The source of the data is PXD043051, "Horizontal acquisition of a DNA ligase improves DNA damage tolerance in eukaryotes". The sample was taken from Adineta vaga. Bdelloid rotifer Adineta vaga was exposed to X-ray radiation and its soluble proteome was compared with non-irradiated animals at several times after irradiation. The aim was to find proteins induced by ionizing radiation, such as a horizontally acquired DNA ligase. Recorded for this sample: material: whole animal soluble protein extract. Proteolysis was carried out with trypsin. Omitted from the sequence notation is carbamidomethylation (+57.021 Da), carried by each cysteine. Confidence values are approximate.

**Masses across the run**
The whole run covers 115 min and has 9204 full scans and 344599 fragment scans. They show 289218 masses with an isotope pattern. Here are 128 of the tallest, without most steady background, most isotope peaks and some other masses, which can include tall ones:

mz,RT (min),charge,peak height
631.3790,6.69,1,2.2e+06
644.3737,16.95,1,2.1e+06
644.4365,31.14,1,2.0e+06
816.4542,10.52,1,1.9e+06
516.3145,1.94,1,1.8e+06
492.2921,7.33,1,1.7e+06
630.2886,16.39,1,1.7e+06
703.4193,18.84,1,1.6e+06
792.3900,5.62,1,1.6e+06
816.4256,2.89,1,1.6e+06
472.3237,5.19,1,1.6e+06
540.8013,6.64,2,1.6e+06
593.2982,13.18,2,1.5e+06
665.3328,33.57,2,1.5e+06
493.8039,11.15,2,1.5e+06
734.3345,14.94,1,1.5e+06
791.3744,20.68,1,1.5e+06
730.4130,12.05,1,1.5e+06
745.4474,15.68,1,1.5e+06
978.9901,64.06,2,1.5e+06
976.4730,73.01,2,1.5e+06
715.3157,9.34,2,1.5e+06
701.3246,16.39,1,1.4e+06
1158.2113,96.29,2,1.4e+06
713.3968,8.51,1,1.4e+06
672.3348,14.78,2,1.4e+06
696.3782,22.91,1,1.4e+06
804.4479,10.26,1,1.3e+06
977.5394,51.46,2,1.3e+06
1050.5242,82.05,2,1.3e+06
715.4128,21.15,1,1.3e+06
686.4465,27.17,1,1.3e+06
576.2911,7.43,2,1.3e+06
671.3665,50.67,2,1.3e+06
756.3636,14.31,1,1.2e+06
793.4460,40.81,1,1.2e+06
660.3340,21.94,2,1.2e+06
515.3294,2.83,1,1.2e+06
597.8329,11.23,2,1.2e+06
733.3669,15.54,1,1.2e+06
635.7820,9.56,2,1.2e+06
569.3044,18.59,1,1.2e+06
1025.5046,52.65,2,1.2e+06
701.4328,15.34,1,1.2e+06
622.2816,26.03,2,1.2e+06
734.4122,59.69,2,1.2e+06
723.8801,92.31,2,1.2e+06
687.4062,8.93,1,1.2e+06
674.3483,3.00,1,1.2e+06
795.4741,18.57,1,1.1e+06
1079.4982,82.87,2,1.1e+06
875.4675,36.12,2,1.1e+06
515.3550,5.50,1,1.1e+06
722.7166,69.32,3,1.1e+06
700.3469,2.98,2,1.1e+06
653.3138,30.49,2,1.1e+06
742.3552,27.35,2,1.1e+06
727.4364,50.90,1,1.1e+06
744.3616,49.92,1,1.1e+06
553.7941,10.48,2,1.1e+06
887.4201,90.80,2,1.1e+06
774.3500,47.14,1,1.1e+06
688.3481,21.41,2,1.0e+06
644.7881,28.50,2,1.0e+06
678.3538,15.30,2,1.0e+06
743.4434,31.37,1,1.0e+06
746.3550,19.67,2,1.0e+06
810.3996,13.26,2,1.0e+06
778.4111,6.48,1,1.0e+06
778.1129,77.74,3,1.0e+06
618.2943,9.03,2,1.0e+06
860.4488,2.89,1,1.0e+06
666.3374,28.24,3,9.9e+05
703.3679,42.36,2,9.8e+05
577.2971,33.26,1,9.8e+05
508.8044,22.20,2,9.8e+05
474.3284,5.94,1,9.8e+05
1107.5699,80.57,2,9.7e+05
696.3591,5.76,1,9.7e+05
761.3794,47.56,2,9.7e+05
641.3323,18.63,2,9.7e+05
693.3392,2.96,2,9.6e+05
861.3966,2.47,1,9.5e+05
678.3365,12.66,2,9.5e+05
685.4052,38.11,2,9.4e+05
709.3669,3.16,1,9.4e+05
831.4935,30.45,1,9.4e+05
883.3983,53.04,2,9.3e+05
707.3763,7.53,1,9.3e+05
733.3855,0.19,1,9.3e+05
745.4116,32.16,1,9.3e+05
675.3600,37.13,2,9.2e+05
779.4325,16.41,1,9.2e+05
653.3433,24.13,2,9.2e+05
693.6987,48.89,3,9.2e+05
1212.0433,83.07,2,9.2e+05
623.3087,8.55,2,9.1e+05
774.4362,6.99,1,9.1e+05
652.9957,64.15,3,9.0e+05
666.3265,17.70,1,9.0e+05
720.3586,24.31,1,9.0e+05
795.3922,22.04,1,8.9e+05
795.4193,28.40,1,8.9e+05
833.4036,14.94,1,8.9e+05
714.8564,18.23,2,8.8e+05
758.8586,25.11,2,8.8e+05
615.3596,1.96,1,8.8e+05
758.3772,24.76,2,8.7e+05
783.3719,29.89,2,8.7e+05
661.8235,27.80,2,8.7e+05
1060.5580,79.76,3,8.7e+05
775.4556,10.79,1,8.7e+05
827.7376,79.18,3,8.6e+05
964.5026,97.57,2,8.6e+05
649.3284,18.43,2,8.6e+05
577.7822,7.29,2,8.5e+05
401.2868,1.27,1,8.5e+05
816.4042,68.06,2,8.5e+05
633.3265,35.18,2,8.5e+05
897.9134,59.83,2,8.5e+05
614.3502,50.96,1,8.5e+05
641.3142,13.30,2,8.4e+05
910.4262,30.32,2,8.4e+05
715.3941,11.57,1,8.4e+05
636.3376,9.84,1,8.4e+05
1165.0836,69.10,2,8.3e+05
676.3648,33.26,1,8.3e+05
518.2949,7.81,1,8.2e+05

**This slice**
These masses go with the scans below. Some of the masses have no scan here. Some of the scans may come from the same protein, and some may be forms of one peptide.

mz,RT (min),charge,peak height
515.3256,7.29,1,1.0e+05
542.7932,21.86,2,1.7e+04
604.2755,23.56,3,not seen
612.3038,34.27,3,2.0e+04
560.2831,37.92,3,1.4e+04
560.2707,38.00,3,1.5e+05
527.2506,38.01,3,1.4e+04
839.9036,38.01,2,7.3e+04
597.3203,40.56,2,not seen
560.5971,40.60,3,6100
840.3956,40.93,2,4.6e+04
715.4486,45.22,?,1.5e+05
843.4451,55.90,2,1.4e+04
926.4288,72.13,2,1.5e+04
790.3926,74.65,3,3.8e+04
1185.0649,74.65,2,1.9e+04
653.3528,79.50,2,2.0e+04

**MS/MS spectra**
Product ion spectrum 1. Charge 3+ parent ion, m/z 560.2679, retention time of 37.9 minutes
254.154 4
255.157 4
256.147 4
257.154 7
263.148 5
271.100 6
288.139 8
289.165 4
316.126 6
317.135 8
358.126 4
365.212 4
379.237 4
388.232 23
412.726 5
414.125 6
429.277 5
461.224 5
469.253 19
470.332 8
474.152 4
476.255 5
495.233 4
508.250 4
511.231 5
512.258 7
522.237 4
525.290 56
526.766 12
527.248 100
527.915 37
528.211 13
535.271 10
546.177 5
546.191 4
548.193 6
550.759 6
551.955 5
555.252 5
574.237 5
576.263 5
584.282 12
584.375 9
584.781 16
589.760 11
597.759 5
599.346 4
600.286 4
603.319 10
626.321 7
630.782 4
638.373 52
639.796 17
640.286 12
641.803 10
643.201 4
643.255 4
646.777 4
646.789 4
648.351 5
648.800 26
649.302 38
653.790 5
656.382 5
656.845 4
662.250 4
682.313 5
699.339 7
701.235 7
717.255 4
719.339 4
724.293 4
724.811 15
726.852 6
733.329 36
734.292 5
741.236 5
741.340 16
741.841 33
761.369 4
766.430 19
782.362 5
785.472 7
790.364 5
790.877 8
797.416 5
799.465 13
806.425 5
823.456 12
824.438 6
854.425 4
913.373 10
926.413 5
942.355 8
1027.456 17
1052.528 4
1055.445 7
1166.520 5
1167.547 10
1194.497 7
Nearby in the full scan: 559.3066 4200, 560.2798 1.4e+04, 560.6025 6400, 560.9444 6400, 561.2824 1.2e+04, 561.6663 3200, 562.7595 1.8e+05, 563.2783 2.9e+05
Fragment assignments: 263.15 -> y4²⁺ | 289.17 -> y2 | 388.23 -> y3 | 469.25 -> y8²⁺ | 512.26 -> b4 | 525.29 -> y4 | 526.77 -> y9²⁺ | 527.25 -> y13³⁺ | 528.21 -> int(PWED) | 584.28 -> y10²⁺ | 584.78 -> y10²⁺ isotope | 638.37 -> y5 | 639.80 -> y11-H2O²⁺ | 640.29 -> y11-NH3²⁺ | 648.80 -> y11²⁺ | 649.30 -> y11²⁺ isotope | 724.29 -> b6-H2O | 733.33 -> y12-NH3²⁺ | 741.84 -> y12²⁺ | 766.43 -> y6 | 790.36 -> y13²⁺ | 806.43 -> y7-NH3 | 823.46 -> y7 | 913.37 -> b8 | 1052.53 -> y9 | 1167.55 -> y10
Assignment: VPWEDDNGQIHVNR [confident, 99%]
Protein: a variant or close relative of Glutamate dehydrogenase (EDS130_LOCUS9838, A0A813ZR96, Adineta ricciae)

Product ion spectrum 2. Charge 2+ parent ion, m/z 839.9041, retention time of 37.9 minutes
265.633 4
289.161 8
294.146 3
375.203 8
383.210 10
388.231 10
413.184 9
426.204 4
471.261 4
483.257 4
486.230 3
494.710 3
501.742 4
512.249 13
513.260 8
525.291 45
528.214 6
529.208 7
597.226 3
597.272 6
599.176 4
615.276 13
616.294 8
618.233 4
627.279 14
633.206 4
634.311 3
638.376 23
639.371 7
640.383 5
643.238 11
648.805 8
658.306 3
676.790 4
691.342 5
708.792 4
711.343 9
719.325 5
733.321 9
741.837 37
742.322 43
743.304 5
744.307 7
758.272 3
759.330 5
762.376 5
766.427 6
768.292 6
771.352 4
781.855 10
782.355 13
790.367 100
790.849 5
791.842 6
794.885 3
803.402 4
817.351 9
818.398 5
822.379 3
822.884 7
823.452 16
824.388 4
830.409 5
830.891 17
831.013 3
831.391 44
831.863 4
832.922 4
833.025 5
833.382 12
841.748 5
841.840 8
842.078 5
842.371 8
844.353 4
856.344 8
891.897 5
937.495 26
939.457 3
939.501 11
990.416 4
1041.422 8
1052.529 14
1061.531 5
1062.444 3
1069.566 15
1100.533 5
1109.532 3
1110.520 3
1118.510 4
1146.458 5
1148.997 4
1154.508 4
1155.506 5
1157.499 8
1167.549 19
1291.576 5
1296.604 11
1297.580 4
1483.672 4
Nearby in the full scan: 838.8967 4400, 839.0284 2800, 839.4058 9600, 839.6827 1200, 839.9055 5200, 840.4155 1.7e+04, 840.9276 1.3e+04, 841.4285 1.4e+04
Same neutral mass as scan 1, at another charge and at about the same time. Shared peaks include scan 1's y5, y6, y7, y9, y10, y11²⁺, y12²⁺ and y13²⁺.
Fragment assignments: 289.16 -> y2 | 383.21 -> b3 | 388.23 -> y3 | 413.18 -> int(PWE) | 512.25 -> b4 | 525.29 -> y4 | 627.28 -> b5 | 638.38 -> y5 | 643.24 -> int(PWEDD) | 648.81 -> y11²⁺ | 733.32 -> y12-NH3²⁺ | 741.84 -> y12²⁺ | 766.43 -> y6 | 781.86 -> y13-NH3²⁺ | 782.36 -> y13-NH3²⁺ isotope | 790.37 -> y13²⁺ | 823.45 -> y7 | 830.89 -> parent-H2O²⁺ | 831.39 -> parent-NH3²⁺ | 856.34 -> b7 | 937.50 -> y8 | 1041.42 -> b9 | 1052.53 -> y9 | 1154.51 -> b10 | 1155.51 -> b10 isotope | 1167.55 -> y10 | 1291.58 -> b11 | 1296.60 -> y11
Assignment: VPWEDDNGQIHVNR [confident, 99%]
Protein: a variant or close relative of Glutamate dehydrogenase (EDS130_LOCUS9838, A0A813ZR96, Adineta ricciae)

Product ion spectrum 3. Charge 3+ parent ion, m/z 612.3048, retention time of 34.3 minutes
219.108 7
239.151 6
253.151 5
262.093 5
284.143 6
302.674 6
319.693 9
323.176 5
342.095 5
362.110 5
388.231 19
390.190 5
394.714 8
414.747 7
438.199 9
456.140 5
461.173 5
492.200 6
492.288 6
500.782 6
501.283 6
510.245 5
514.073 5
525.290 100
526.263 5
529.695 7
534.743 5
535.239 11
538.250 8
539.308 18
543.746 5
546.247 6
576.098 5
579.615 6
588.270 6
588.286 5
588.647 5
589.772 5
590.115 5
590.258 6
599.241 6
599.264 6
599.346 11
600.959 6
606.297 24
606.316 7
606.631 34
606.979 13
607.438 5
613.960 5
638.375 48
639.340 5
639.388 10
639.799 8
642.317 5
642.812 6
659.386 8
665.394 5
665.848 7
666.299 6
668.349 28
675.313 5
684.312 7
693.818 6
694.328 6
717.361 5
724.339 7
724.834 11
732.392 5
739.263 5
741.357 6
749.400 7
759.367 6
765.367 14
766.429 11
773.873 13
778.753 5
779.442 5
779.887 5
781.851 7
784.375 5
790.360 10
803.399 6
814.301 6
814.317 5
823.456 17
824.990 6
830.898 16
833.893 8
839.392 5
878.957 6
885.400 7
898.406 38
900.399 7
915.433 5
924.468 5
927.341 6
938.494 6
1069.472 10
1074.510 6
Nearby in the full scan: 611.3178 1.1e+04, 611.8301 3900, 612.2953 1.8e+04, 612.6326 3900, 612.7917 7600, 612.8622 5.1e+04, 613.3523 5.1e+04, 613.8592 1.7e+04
Relative to scan 2, the neutral mass is about 156.10 Da heavier. The peaks in common include scan 2's y3, y4, y5, y6, y7 and y13²⁺. Shifted by that mass: scan 2's b3 to 539.31 (b4 here), b4 to 668.35 (b5 here).
Fragment assignments: 239.15 -> b2-NH3 | 319.69 -> y5²⁺ | 388.23 -> y3 | 525.29 -> y4 | 535.24 -> b9²⁺ | 539.31 -> b4 | 590.26 -> b10-H2O²⁺ | 599.26 -> b10²⁺ | 606.30 -> parent-H2O³⁺ | 606.63 -> parent-NH3³⁺ | 638.38 -> y5 | 639.80 -> y11-H2O²⁺ | 668.35 -> b5 | 724.34 -> b12²⁺ | 749.40 -> y6-NH3 | 765.37 -> b6-H2O | 766.43 -> y6 | 773.87 -> b13²⁺ | 781.85 -> y13-NH3²⁺ | 790.36 -> y13²⁺ | 823.46 -> y7 | 830.90 -> b14²⁺ | 898.41 -> b7 | 1069.47 -> b9
Assignment: RVPWEDDNGQIHVNR [confident, 99%]
Protein: a variant or close relative of Glutamate dehydrogenase (EDS130_LOCUS9838, A0A813ZR96, Adineta ricciae)

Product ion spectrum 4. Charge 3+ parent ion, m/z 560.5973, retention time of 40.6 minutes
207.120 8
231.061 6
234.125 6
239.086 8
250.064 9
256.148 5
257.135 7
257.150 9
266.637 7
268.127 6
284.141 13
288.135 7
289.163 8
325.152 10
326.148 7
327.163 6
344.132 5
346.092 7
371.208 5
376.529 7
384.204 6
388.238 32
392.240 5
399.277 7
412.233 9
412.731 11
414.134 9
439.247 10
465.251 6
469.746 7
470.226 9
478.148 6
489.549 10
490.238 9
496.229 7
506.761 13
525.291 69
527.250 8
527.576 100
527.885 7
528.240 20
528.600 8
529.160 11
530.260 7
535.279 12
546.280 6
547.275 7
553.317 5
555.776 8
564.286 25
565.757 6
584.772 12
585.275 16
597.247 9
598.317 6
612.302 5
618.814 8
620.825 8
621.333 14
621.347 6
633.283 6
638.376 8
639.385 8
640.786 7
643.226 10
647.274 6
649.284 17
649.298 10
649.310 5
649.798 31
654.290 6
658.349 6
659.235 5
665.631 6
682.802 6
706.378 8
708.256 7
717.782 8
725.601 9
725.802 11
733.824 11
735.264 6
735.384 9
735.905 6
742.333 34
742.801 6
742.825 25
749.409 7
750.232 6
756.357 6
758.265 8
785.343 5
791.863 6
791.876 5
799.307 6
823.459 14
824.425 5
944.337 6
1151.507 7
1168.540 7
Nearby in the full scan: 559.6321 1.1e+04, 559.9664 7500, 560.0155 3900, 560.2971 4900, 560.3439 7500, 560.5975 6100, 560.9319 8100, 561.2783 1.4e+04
Against scan 2, this peptide measures about 0.98 Da heavier. Shared peaks include that scan's y2, y4, y5 and y7. Moved by the same mass, divided by the ion's charge: that scan's y10 to 1168.54, y11²⁺ to 649.30, y12²⁺ to 742.33.
Fragment assignments: 289.16 -> y2 | 346.09 -> int(DDN[Deamidated]) | 371.21 -> y3-NH3 | 412.23 -> y7²⁺ | 469.75 -> y8²⁺ | 525.29 -> y4 | 527.58 -> y13³⁺ | 584.77 -> y10²⁺ | 585.28 -> y10²⁺ isotope | 621.35 -> y5-NH3 | 638.38 -> y5 | 640.79 -> y11-NH3²⁺ | 649.30 -> y11²⁺ | 733.82 -> y12-NH3²⁺ | 742.33 -> y12²⁺ | 749.41 -> y6-NH3 | 758.27 -> int(PWEDDN[Deamidated]) | 823.46 -> y7 | 1151.51 -> y10-NH3 | 1168.54 -> y10
Assignment: VPWEDDN[Deamidated]GQIHVNR [confident, 99%]
Protein: a variant or close relative of Glutamate dehydrogenase (EDS130_LOCUS9838, A0A813ZR96, Adineta ricciae)

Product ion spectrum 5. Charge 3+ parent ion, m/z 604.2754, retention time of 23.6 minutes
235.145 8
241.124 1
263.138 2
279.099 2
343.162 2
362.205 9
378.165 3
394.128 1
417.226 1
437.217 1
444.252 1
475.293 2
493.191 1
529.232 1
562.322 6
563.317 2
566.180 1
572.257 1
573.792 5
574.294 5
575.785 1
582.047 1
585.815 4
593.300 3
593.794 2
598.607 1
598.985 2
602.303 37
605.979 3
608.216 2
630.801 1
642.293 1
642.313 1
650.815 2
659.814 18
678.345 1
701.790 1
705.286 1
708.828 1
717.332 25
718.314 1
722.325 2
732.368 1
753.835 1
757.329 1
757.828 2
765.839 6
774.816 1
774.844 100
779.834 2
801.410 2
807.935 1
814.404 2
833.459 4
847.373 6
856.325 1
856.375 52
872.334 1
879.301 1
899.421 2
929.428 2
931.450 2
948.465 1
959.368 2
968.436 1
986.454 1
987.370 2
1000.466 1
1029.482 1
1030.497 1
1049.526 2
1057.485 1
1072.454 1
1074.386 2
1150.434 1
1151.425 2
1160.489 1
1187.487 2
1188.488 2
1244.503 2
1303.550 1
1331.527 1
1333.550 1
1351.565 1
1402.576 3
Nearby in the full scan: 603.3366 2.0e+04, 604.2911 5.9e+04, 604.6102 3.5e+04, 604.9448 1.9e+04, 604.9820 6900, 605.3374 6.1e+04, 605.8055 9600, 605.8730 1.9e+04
Fragment assignments: none
Assignment: unidentified

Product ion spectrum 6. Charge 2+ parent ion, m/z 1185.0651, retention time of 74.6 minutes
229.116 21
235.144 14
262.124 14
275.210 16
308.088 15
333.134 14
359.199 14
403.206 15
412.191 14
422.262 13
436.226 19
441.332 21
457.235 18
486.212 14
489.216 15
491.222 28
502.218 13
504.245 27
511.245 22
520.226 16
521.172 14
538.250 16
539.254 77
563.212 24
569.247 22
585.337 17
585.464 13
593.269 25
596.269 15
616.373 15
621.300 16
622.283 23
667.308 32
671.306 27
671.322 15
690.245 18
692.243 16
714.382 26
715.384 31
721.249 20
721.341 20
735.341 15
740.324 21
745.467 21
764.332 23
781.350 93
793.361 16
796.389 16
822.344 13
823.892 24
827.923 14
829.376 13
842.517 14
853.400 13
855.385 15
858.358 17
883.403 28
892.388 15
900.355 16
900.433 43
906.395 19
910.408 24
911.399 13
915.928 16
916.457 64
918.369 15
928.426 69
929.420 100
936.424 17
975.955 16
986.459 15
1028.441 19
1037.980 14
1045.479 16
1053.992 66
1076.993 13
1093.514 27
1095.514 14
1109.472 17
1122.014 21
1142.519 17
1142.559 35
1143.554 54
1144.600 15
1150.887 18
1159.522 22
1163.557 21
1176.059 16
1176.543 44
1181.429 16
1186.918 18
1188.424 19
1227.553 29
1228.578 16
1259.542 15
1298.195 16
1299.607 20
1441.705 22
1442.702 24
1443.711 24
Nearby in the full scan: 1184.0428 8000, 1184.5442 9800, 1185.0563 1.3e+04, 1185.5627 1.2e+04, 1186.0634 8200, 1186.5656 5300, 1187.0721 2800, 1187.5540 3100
Fragment assignments: 235.14 -> a2 | 275.21 -> y2 | 539.25 -> b4 | 585.34 -> y4 | 596.27 -> b5 | 667.31 -> b6 | 714.38 -> y5 | 764.33 -> b7-NH3 | 781.35 -> b7 | 910.41 -> b8-H2O | 911.40 -> b8-NH3 | 915.93 -> y16²⁺ | 916.46 -> y7 | 928.43 -> b8 | 1045.48 -> y18-NH3²⁺ | 1053.99 -> y18²⁺ | 1109.47 -> b10-NH3 | 1142.56 -> y9 | 1176.06 -> parent-H2O²⁺ | 1176.54 -> parent-NH3²⁺ | 1227.55 -> b11 | 1441.71 -> y12 | 1442.70 -> y12 isotope | 1443.71 -> y12 2nd isotope
Assignment: YVFEGANFPTTPEAMEYFKK [confident, 99%]
Protein: a variant or close relative of Glutamate dehydrogenase (EDS130_LOCUS9838, A0A813ZR96, Adineta ricciae)

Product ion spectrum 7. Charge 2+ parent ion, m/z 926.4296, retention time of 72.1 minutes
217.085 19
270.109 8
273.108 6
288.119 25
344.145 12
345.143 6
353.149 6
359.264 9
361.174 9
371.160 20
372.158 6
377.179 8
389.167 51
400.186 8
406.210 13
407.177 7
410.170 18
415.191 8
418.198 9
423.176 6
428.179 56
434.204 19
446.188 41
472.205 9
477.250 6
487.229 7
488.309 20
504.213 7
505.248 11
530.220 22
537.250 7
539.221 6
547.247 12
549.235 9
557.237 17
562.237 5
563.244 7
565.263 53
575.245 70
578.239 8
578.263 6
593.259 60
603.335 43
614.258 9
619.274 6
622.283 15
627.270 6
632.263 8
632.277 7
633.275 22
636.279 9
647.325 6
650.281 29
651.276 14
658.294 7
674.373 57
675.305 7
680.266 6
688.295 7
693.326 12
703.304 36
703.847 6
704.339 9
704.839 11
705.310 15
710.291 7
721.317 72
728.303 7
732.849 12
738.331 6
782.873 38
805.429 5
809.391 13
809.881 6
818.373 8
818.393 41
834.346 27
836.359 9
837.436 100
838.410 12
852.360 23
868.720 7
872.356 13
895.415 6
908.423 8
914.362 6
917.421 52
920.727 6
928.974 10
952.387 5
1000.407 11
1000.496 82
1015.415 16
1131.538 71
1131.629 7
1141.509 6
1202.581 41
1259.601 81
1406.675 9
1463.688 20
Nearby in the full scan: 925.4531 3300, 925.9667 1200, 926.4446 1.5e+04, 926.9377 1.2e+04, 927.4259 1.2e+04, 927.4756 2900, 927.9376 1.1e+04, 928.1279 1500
Fragment assignments: 217.09 -> b2 | 270.11 -> b3-H2O | 288.12 -> b3 | 344.15 -> int(DEV) | 359.26 -> y3 | 361.17 -> a4 | 371.16 -> b4-H2O | 389.17 -> b4 | 407.18 -> int(FGAM) | 418.20 -> a5 | 428.18 -> b5-H2O | 446.19 -> b5 | 488.31 -> y4 | 565.26 -> a6 | 575.25 -> b6-H2O | 593.26 -> b6 | 603.34 -> y5 | 622.28 -> a7 | 632.26 -> b7-H2O | 650.28 -> b7 | 674.37 -> y6 | 693.33 -> a8 | 703.30 -> b8-H2O | 703.85 -> y12²⁺ | 721.32 -> b8 | 782.87 -> y14²⁺ | 809.39 -> y15-H2O²⁺ | 809.88 -> y15-NH3²⁺ | 818.39 -> y15²⁺ | 834.35 -> b9-H2O | 837.44 -> y7 | 852.36 -> b9 | 917.42 -> parent-H2O²⁺ | 1000.50 -> y8 | 1015.42 -> b10 | 1131.54 -> y9 | 1202.58 -> y10 | 1259.60 -> y11 | 1406.68 -> y12 | 1463.69 -> y13
Assignment: SEATGFGAMYYADEVLK [confident, 99%]
Protein: a variant or close relative of Glutamate dehydrogenase (EDS130_LOCUS9838, A0A813ZR96, Adineta ricciae)

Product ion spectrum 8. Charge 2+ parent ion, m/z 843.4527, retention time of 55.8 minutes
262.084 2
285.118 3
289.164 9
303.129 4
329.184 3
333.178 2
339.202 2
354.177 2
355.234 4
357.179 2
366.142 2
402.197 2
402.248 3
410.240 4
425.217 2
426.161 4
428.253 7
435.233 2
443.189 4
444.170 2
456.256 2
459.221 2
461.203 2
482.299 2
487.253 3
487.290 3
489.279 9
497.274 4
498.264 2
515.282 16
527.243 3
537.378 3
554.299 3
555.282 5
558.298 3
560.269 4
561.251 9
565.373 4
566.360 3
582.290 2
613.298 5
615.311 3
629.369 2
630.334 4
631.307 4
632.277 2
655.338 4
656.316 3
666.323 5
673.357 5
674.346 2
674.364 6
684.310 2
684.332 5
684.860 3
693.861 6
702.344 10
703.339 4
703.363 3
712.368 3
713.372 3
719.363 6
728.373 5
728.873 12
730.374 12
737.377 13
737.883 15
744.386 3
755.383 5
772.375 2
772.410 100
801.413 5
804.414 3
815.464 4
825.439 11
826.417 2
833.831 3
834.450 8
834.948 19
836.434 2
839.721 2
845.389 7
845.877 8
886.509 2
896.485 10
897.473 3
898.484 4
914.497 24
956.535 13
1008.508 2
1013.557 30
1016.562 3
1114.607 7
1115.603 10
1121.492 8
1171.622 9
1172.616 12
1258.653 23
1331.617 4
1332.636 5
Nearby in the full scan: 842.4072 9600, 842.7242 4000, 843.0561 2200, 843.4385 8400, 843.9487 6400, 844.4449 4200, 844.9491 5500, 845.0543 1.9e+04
Fragment assignments: 285.12 -> int(SQS-H2O) | 289.16 -> y2 | 303.13 -> int(SQS) | 329.18 -> int(ISQ) | 339.20 -> int(GLAP) | 402.25 -> y3 | 410.24 -> b4-H2O | 428.25 -> b4 | 487.29 -> a5 | 489.28 -> y4 | 497.27 -> b5-H2O | 498.26 -> b5-NH3 | 515.28 -> b5 | 554.30 -> b6-H2O | 555.28 -> b6-NH3 | 655.34 -> b7-H2O | 656.32 -> b7-NH3 | 673.36 -> b7 | 684.86 -> y13-H2O²⁺ | 693.86 -> y13²⁺ | 712.37 -> b8-H2O | 728.37 -> y14-H2O²⁺ | 728.87 -> y14-NH3²⁺ | 730.37 -> b8 | 737.38 -> y14²⁺ | 737.88 -> y14²⁺ isotope | 755.38 -> y6-NH3 | 772.41 -> y6 | 825.44 -> b9-H2O | 834.45 -> parent-H2O²⁺ | 834.95 -> parent-NH3²⁺ | 896.49 -> b10-H2O | 897.47 -> b10-NH3 | 914.50 -> b10 | 956.54 -> y8 | 1013.56 -> y9 | 1114.61 -> y10 | 1171.62 -> y11 | 1172.62 -> y11 isotope | 1258.65 -> y12
Assignment: VISQSGTGLAPWSINR [confident, 99%]
Protein: Carboxylesterase type B domain-containing protein (JYZ213_LOCUS13358, A0A814D923, Adineta steineri)

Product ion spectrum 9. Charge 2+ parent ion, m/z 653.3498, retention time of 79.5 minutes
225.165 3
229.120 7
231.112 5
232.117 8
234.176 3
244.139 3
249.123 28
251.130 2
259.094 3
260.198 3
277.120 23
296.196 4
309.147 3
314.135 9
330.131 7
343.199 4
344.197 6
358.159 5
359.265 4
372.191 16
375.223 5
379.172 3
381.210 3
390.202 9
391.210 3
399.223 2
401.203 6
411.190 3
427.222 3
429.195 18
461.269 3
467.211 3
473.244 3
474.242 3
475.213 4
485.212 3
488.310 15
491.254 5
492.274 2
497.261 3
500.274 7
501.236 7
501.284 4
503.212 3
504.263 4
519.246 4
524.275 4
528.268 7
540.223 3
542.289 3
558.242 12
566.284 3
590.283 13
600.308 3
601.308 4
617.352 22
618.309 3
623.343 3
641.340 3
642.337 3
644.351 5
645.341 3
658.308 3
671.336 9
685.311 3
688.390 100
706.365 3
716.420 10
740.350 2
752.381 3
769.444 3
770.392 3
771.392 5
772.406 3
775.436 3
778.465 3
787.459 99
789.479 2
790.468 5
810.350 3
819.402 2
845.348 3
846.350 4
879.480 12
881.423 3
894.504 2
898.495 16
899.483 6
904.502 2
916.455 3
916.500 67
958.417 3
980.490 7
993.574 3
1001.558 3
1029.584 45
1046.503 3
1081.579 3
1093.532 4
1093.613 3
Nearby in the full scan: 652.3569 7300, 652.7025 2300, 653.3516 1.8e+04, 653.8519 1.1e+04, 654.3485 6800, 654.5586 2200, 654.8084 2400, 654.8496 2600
Fragment assignments: 229.12 -> int(EV) | 249.12 -> a2 | 259.09 -> int(EE) | 260.20 -> y2 | 277.12 -> b2 | 330.13 -> int(AEE) | 358.16 -> int(EEV) | 359.27 -> y3 | 372.19 -> b3-H2O | 390.20 -> b3 | 488.31 -> y4 | 491.25 -> a4 | 501.24 -> b4-H2O | 519.25 -> b4 | 600.31 -> b5-H2O | 617.35 -> y5 | 618.31 -> b5 | 644.35 -> parent-H2O²⁺ | 671.34 -> b6-H2O | 688.39 -> y6 | 769.44 -> y7-H2O | 787.46 -> y7 | 898.50 -> y8-H2O | 899.48 -> y8-NH3 | 916.50 -> y8 | 1029.58 -> y9 | 1046.50 -> b9
Assignment: EFLEVAEEVLK [confident, 99%]
Protein: Glutamate dehydrogenase (EDS130_LOCUS9838, A0A813ZR96, Adineta ricciae)

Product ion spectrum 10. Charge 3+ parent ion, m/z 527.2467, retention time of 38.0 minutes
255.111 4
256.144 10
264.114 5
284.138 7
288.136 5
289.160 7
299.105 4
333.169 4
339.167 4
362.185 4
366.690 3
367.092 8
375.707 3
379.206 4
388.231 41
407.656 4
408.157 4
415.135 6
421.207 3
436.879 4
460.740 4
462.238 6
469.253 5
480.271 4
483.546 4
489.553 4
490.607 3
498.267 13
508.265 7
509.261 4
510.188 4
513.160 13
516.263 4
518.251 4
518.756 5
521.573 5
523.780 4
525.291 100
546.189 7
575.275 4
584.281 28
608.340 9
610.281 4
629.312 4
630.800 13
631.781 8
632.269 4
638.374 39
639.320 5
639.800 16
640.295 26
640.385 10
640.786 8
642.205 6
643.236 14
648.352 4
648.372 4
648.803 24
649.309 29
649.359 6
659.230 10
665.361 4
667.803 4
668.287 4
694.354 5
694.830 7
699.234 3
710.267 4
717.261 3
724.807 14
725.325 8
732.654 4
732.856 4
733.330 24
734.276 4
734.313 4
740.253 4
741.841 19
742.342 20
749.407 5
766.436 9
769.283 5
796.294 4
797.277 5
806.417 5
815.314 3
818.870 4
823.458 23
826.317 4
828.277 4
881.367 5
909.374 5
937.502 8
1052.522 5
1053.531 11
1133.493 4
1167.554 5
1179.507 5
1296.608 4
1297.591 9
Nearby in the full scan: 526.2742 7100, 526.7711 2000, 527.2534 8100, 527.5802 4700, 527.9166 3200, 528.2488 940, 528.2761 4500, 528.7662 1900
Relative to scan 1, this peptide measures about 99.06 Da lighter. The peaks in common include scan 1's y6, y7, y8²⁺, y9, y10, y10²⁺, y11²⁺ and y12²⁺.
Fragment assignments: 256.14 -> a2 | 284.14 -> b2 | 289.16 -> y2 | 388.23 -> y3 | 460.74 -> y8-NH3²⁺ | 469.25 -> y8²⁺ | 508.27 -> y4-NH3 | 518.25 -> y9-NH3²⁺ | 518.76 -> y9-NH3²⁺ isotope | 521.57 -> parent-NH3³⁺ | 525.29 -> y4 | 575.28 -> y10-H2O²⁺ | 584.28 -> y10²⁺ | 638.37 -> y5 | 639.80 -> y11-H2O²⁺ | 640.30 -> y11-NH3²⁺ | 643.24 -> b5 | 648.80 -> y11²⁺ | 649.31 -> y11²⁺ isotope | 733.33 -> y12-NH3²⁺ | 740.25 -> b6-NH3 | 741.84 -> y12²⁺ | 742.34 -> y12²⁺ isotope | 749.41 -> y6-NH3 | 766.44 -> y6 | 796.29 -> b7-H2O | 797.28 -> b7-NH3 | 823.46 -> y7 | 937.50 -> y8 | 1052.52 -> y9 | 1167.55 -> y10 | 1296.61 -> y11
Assignment: PWEDDNGQIHVNR [confident, 99%]
Protein: a variant or close relative of Glutamate dehydrogenase (EDS130_LOCUS9838, A0A813ZR96, Adineta ricciae)

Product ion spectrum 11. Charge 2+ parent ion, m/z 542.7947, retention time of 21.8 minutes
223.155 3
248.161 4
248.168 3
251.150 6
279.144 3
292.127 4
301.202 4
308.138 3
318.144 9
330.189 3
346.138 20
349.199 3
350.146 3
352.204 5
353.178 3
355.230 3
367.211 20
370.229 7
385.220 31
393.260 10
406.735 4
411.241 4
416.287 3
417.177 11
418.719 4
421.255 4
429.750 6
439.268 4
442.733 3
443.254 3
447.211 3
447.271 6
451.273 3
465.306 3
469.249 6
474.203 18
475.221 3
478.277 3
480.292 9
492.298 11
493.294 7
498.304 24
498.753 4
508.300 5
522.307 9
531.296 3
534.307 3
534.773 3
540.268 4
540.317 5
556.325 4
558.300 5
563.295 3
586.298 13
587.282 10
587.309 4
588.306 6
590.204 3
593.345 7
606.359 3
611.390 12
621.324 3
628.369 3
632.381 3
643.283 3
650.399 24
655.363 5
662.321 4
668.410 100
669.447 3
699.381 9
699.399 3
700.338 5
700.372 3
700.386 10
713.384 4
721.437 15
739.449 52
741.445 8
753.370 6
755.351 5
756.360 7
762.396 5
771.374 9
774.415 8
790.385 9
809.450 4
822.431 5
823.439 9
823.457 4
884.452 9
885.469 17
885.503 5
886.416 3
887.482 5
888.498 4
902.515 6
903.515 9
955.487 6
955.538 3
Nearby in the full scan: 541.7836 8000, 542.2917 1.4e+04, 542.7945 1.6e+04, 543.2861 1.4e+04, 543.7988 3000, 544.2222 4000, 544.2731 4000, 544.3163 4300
Fragment assignments: 248.16 -> y2 | 367.21 -> y3-H2O | 385.22 -> y3 | 478.28 -> y8²⁺ | 480.29 -> y4-H2O | 498.30 -> y4 | 587.28 -> b5 | 700.37 -> b6 | 955.54 -> y8
Assignment: EIMVNIHTK [doubtful, 25%]; or anything else [leaning, 75%]
Protein: a variant or close relative of Glutamate dehydrogenase (EDS130_LOCUS9838, A0A813ZR96, Adineta ricciae), if the peptide is right

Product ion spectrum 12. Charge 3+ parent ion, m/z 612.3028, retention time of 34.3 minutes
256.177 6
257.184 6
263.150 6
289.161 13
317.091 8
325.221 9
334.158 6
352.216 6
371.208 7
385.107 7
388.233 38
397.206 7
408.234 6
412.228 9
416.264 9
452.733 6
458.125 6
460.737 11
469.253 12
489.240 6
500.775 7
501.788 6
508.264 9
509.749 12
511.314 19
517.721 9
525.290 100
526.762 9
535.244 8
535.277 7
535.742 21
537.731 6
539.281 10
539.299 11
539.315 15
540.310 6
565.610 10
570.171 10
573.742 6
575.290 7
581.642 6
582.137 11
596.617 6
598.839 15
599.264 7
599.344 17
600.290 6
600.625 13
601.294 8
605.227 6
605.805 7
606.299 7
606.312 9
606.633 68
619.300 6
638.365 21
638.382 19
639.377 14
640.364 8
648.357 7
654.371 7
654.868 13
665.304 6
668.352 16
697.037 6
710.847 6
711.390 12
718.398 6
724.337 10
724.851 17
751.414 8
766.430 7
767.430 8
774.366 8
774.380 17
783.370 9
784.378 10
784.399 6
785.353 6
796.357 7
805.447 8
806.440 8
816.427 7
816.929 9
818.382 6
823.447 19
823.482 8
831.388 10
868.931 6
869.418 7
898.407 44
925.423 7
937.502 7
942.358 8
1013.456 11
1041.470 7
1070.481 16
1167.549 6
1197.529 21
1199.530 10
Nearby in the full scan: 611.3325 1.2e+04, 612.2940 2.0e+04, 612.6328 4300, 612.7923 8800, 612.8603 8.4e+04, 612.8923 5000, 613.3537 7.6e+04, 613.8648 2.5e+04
Same precursor as scan 3 and at about the same time. Recurring here: scan 3's b9²⁺, b10²⁺, b12²⁺, y3, y4, y5, y6 and y7.
Fragment assignments: 256.18 -> b2 | 263.15 -> y4²⁺ | 289.16 -> y2 | 371.21 -> y3-NH3 | 388.23 -> y3 | 412.23 -> y7²⁺ | 460.74 -> y8-NH3²⁺ | 469.25 -> y8²⁺ | 508.26 -> y4-NH3 | 511.31 -> a4 | 525.29 -> y4 | 526.76 -> y9²⁺ | 535.24 -> b9²⁺ | 539.32 -> b4 | 599.26 -> b10²⁺ | 606.30 -> parent-H2O³⁺ | 606.63 -> parent-NH3³⁺ | 638.38 -> y5 | 668.35 -> b5 | 724.34 -> b12²⁺ | 766.43 -> y6 | 783.37 -> b6 | 806.44 -> y7-NH3 | 823.45 -> y7 | 831.39 -> y14-NH3²⁺ | 898.41 -> b7 | 937.50 -> y8 | 1167.55 -> y10 | 1197.53 -> b10
Assignment: RVPWEDDNGQIHVNR [confident, 99%]
Protein: a variant or close relative of Glutamate dehydrogenase (EDS130_LOCUS9838, A0A813ZR96, Adineta ricciae)

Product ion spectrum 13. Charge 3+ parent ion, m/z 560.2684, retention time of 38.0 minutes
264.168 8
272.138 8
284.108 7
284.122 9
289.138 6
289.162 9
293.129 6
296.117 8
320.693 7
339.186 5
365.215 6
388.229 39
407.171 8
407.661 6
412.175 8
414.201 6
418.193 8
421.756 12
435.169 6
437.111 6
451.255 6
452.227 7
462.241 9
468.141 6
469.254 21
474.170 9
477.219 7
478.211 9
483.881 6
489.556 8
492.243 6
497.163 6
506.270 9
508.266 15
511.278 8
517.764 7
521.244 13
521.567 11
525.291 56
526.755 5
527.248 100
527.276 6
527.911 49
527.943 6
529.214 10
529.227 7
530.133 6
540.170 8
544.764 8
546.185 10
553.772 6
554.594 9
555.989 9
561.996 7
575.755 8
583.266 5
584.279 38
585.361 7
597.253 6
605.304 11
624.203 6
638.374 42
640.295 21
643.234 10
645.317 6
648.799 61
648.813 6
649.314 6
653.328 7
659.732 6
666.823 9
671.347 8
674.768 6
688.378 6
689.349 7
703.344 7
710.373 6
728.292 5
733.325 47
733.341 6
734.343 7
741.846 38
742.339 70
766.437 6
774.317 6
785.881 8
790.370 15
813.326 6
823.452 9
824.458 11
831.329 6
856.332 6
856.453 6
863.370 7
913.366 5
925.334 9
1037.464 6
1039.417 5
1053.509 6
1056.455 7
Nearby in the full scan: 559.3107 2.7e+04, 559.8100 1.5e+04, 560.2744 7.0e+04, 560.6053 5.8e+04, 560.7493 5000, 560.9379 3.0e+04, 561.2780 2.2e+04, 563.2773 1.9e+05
Same precursor as scan 1 and at about the same time. The peaks in common include scan 1's y7, y8²⁺, y9²⁺, y10²⁺, y11²⁺, y12²⁺, y13²⁺ and y13³⁺.
Fragment assignments: 272.14 -> y2-NH3 | 289.16 -> y2 | 388.23 -> y3 | 469.25 -> y8²⁺ | 508.27 -> y4-NH3 | 517.76 -> y9-H2O²⁺ | 525.29 -> y4 | 526.76 -> y9²⁺ | 527.25 -> y13³⁺ | 546.19 -> int(WEDD) | 554.59 -> parent-NH3³⁺ | 575.76 -> y10-NH3²⁺ | 584.28 -> y10²⁺ | 638.37 -> y5 | 640.30 -> y11-NH3²⁺ | 643.23 -> int(PWEDD) | 648.80 -> y11²⁺ | 733.33 -> y12-NH3²⁺ | 741.85 -> y12²⁺ | 766.44 -> y6 | 790.37 -> y13²⁺ | 823.45 -> y7 | 856.33 -> b7 | 913.37 -> b8
Assignment: VPWEDDNGQIHVNR [confident, 99%]
Protein: a variant or close relative of Glutamate dehydrogenase (EDS130_LOCUS9838, A0A813ZR96, Adineta ricciae)

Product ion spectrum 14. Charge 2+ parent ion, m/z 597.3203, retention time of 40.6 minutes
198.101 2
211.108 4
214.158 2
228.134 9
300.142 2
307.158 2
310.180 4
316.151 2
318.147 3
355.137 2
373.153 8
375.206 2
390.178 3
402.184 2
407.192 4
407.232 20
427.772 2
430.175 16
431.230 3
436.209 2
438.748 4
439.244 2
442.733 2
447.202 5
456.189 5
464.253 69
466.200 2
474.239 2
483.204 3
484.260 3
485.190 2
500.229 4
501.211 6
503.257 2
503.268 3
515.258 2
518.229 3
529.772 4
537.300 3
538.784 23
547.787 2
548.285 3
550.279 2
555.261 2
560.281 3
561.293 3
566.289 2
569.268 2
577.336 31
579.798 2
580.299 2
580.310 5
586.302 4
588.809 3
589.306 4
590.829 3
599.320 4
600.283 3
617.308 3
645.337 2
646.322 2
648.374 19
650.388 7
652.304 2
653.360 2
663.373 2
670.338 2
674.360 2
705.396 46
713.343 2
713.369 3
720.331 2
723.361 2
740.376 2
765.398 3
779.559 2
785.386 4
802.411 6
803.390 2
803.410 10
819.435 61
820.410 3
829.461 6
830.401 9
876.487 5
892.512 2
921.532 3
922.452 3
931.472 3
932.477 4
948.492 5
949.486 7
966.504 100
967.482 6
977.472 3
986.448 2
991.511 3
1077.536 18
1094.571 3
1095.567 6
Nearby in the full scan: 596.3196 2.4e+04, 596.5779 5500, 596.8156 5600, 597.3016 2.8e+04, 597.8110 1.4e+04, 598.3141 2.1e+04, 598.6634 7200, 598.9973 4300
Fragment assignments: 211.11 -> b2-NH3 | 228.13 -> b2 | 310.18 -> y2 | 318.15 -> int(GPY) | 375.21 -> b3 | 390.18 -> int(QFN) | 407.23 -> y3 | 431.23 -> int(IGPY) | 447.20 -> int(QFNG) | 464.25 -> y4 | 547.79 -> y10²⁺ | 577.34 -> y5 | 588.81 -> parent-NH3²⁺ | 589.31 -> parent-NH3²⁺ isotope | 600.28 -> b6-NH3 | 617.31 -> b6 | 648.37 -> y6 | 705.40 -> y7 | 713.37 -> b7-NH3 | 802.41 -> y8-NH3 | 819.44 -> y8 | 949.49 -> y9-NH3 | 966.50 -> y9 | 1077.54 -> y10-NH3 | 1094.57 -> y10
Assignment: VQFNGAIGPYK [confident, 99%]
Protein: Glutamate dehydrogenase (EDS130_LOCUS9838, A0A813ZR96, Adineta ricciae)

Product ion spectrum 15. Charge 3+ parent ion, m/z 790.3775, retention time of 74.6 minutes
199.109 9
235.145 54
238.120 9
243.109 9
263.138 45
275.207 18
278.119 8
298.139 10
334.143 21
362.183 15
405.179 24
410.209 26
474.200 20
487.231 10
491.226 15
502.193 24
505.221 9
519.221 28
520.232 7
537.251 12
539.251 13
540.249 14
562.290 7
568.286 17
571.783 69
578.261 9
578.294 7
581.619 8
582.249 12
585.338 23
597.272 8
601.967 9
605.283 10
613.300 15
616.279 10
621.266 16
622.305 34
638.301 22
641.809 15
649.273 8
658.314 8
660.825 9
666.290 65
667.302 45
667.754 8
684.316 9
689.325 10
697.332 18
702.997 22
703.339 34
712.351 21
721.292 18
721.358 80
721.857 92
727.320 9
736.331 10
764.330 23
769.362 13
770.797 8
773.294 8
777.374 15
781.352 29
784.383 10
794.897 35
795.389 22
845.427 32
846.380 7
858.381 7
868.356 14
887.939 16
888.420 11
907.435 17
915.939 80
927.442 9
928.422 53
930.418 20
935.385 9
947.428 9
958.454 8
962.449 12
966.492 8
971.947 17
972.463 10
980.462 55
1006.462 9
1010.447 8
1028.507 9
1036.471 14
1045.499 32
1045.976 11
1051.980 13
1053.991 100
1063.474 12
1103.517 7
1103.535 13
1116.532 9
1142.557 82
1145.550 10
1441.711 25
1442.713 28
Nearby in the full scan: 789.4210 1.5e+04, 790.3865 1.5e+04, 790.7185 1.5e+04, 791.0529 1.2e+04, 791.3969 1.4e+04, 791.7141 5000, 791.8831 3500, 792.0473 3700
The same neutral mass as scan 6, at another charge and at about the same time. Recurring here: scan 6's b7, b8, y2, y4, y9, y12, y16²⁺ and y18²⁺.
Fragment assignments: 199.11 -> int(PT) | 235.15 -> a2 | 243.11 -> int(GAN) | 263.14 -> b2 | 275.21 -> y2 | 298.14 -> int(PEA) | 405.18 -> int(FEGA) | 410.21 -> b3 | 539.25 -> b4 | 571.78 -> y9²⁺ | 578.26 -> b5-H2O | 585.34 -> y4 | 613.30 -> y10-H2O²⁺ | 622.31 -> y10²⁺ | 667.30 -> b6 | 703.00 -> y18³⁺ | 712.35 -> y12-H2O²⁺ | 721.29 -> int(PEAMEY) | 721.36 -> y12²⁺ | 721.86 -> y12²⁺ isotope | 764.33 -> b7-NH3 | 781.35 -> b7 | 784.38 -> parent-H2O³⁺ | 794.90 -> y13²⁺ | 845.43 -> y6 | 907.44 -> y16-NH3²⁺ | 915.94 -> y16²⁺ | 928.42 -> b8 | 971.95 -> y17-NH3²⁺ | 980.46 -> y17²⁺ | 1045.50 -> y8 | 1053.99 -> y18²⁺ | 1103.52 -> b19-NH3²⁺ | 1103.54 -> y19²⁺ | 1142.56 -> y9 | 1441.71 -> y12 | 1442.71 -> y12 isotope
Assignment: YVFEGANFPTTPEAMEYFKK [confident, 99%]
Protein: a variant or close relative of Glutamate dehydrogenase (EDS130_LOCUS9838, A0A813ZR96, Adineta ricciae)

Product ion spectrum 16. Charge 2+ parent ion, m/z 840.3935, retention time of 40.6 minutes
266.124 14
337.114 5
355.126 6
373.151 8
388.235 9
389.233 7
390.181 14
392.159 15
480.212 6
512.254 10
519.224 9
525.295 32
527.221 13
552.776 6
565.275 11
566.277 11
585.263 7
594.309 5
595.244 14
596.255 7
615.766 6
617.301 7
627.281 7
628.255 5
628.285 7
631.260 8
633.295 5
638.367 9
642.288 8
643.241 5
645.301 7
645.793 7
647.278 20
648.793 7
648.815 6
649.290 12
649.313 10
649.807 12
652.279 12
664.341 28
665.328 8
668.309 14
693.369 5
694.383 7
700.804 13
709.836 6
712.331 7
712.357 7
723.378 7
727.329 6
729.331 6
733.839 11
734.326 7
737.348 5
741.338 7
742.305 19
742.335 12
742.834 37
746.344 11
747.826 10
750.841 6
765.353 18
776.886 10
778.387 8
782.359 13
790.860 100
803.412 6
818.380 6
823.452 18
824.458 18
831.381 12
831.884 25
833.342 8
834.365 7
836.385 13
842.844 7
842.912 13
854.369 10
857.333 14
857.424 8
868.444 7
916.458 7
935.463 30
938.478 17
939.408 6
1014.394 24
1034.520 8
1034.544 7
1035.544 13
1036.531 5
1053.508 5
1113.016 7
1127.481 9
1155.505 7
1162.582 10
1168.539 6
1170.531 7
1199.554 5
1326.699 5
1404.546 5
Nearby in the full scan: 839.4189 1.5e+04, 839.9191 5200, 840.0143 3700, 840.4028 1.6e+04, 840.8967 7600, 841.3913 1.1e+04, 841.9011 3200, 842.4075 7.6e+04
Same neutral mass as scan 4, at another charge and at about the same time. Shared peaks include scan 4's y4, y5, y7, y10, y11²⁺ and y12²⁺.
Fragment assignments: 388.24 -> y3 | 512.25 -> b4 | 525.30 -> y4 | 627.28 -> b5 | 638.37 -> y5 | 643.24 -> int(PWEDD) | 649.29 -> y11²⁺ | 742.31 -> b6 | 742.34 -> y12²⁺ | 782.36 -> y13-NH3²⁺ | 790.86 -> y13²⁺ | 823.45 -> y7 | 824.46 -> y7 isotope | 831.38 -> parent-H2O²⁺ | 831.88 -> parent-NH3²⁺ | 857.33 -> b7 | 938.48 -> y8 | 1053.51 -> y9 | 1155.51 -> b10 | 1168.54 -> y10
Assignment: VPWEDDN[Deamidated]GQIHVNR [confident, 99%]
Protein: a variant or close relative of Glutamate dehydrogenase (EDS130_LOCUS9838, A0A813ZR96, Adineta ricciae)

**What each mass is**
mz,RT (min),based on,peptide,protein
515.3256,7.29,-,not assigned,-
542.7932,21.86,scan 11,EIMVNIHTK (only a guess),"a variant or close relative of Glutamate dehydrogenase (A0A813ZR96), if the peptide is right"
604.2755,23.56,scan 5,not assigned,-
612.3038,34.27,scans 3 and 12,RVPWEDDNGQIHVNR,a variant or close relative of Glutamate dehydrogenase (A0A813ZR96)
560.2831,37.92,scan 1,VPWEDDNGQIHVNR,a variant or close relative of Glutamate dehydrogenase (A0A813ZR96)
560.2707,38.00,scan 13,VPWEDDNGQIHVNR,a variant or close relative of Glutamate dehydrogenase (A0A813ZR96)
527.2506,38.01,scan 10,PWEDDNGQIHVNR,a variant or close relative of Glutamate dehydrogenase (A0A813ZR96)
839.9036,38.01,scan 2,VPWEDDNGQIHVNR,a variant or close relative of Glutamate dehydrogenase (A0A813ZR96)
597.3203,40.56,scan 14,VQFNGAIGPYK,Glutamate dehydrogenase (A0A813ZR96)
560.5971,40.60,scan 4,VPWEDDN[Deamidated]GQIHVNR,a variant or close relative of Glutamate dehydrogenase (A0A813ZR96)
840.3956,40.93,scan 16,VPWEDDN[Deamidated]GQIHVNR,a variant or close relative of Glutamate dehydrogenase (A0A813ZR96)
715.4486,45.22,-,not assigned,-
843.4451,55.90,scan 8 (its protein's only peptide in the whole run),VISQSGTGLAPWSINR,Carboxylesterase type B domain-containing protein (A0A814D923) (rests on one peptide)
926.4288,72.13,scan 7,SEATGFGAMYYADEVLK,a variant or close relative of Glutamate dehydrogenase (A0A813ZR96)
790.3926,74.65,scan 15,YVFEGANFPTTPEAMEYFKK,a variant or close relative of Glutamate dehydrogenase (A0A813ZR96)
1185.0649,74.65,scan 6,YVFEGANFPTTPEAMEYFKK,a variant or close relative of Glutamate dehydrogenase (A0A813ZR96)
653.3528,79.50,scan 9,EFLEVAEEVLK,Glutamate dehydrogenase (A0A813ZR96)

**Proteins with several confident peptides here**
- Scans 1, 2, 3, 4, 6, 7, 9, 10, 12, 13, 14, 15 and 16: 7 peptides of Glutamate dehydrogenase (EDS130_LOCUS9838, A0A813ZR96, Adineta ricciae) or of its close relatives. Scan 11 may belong here too.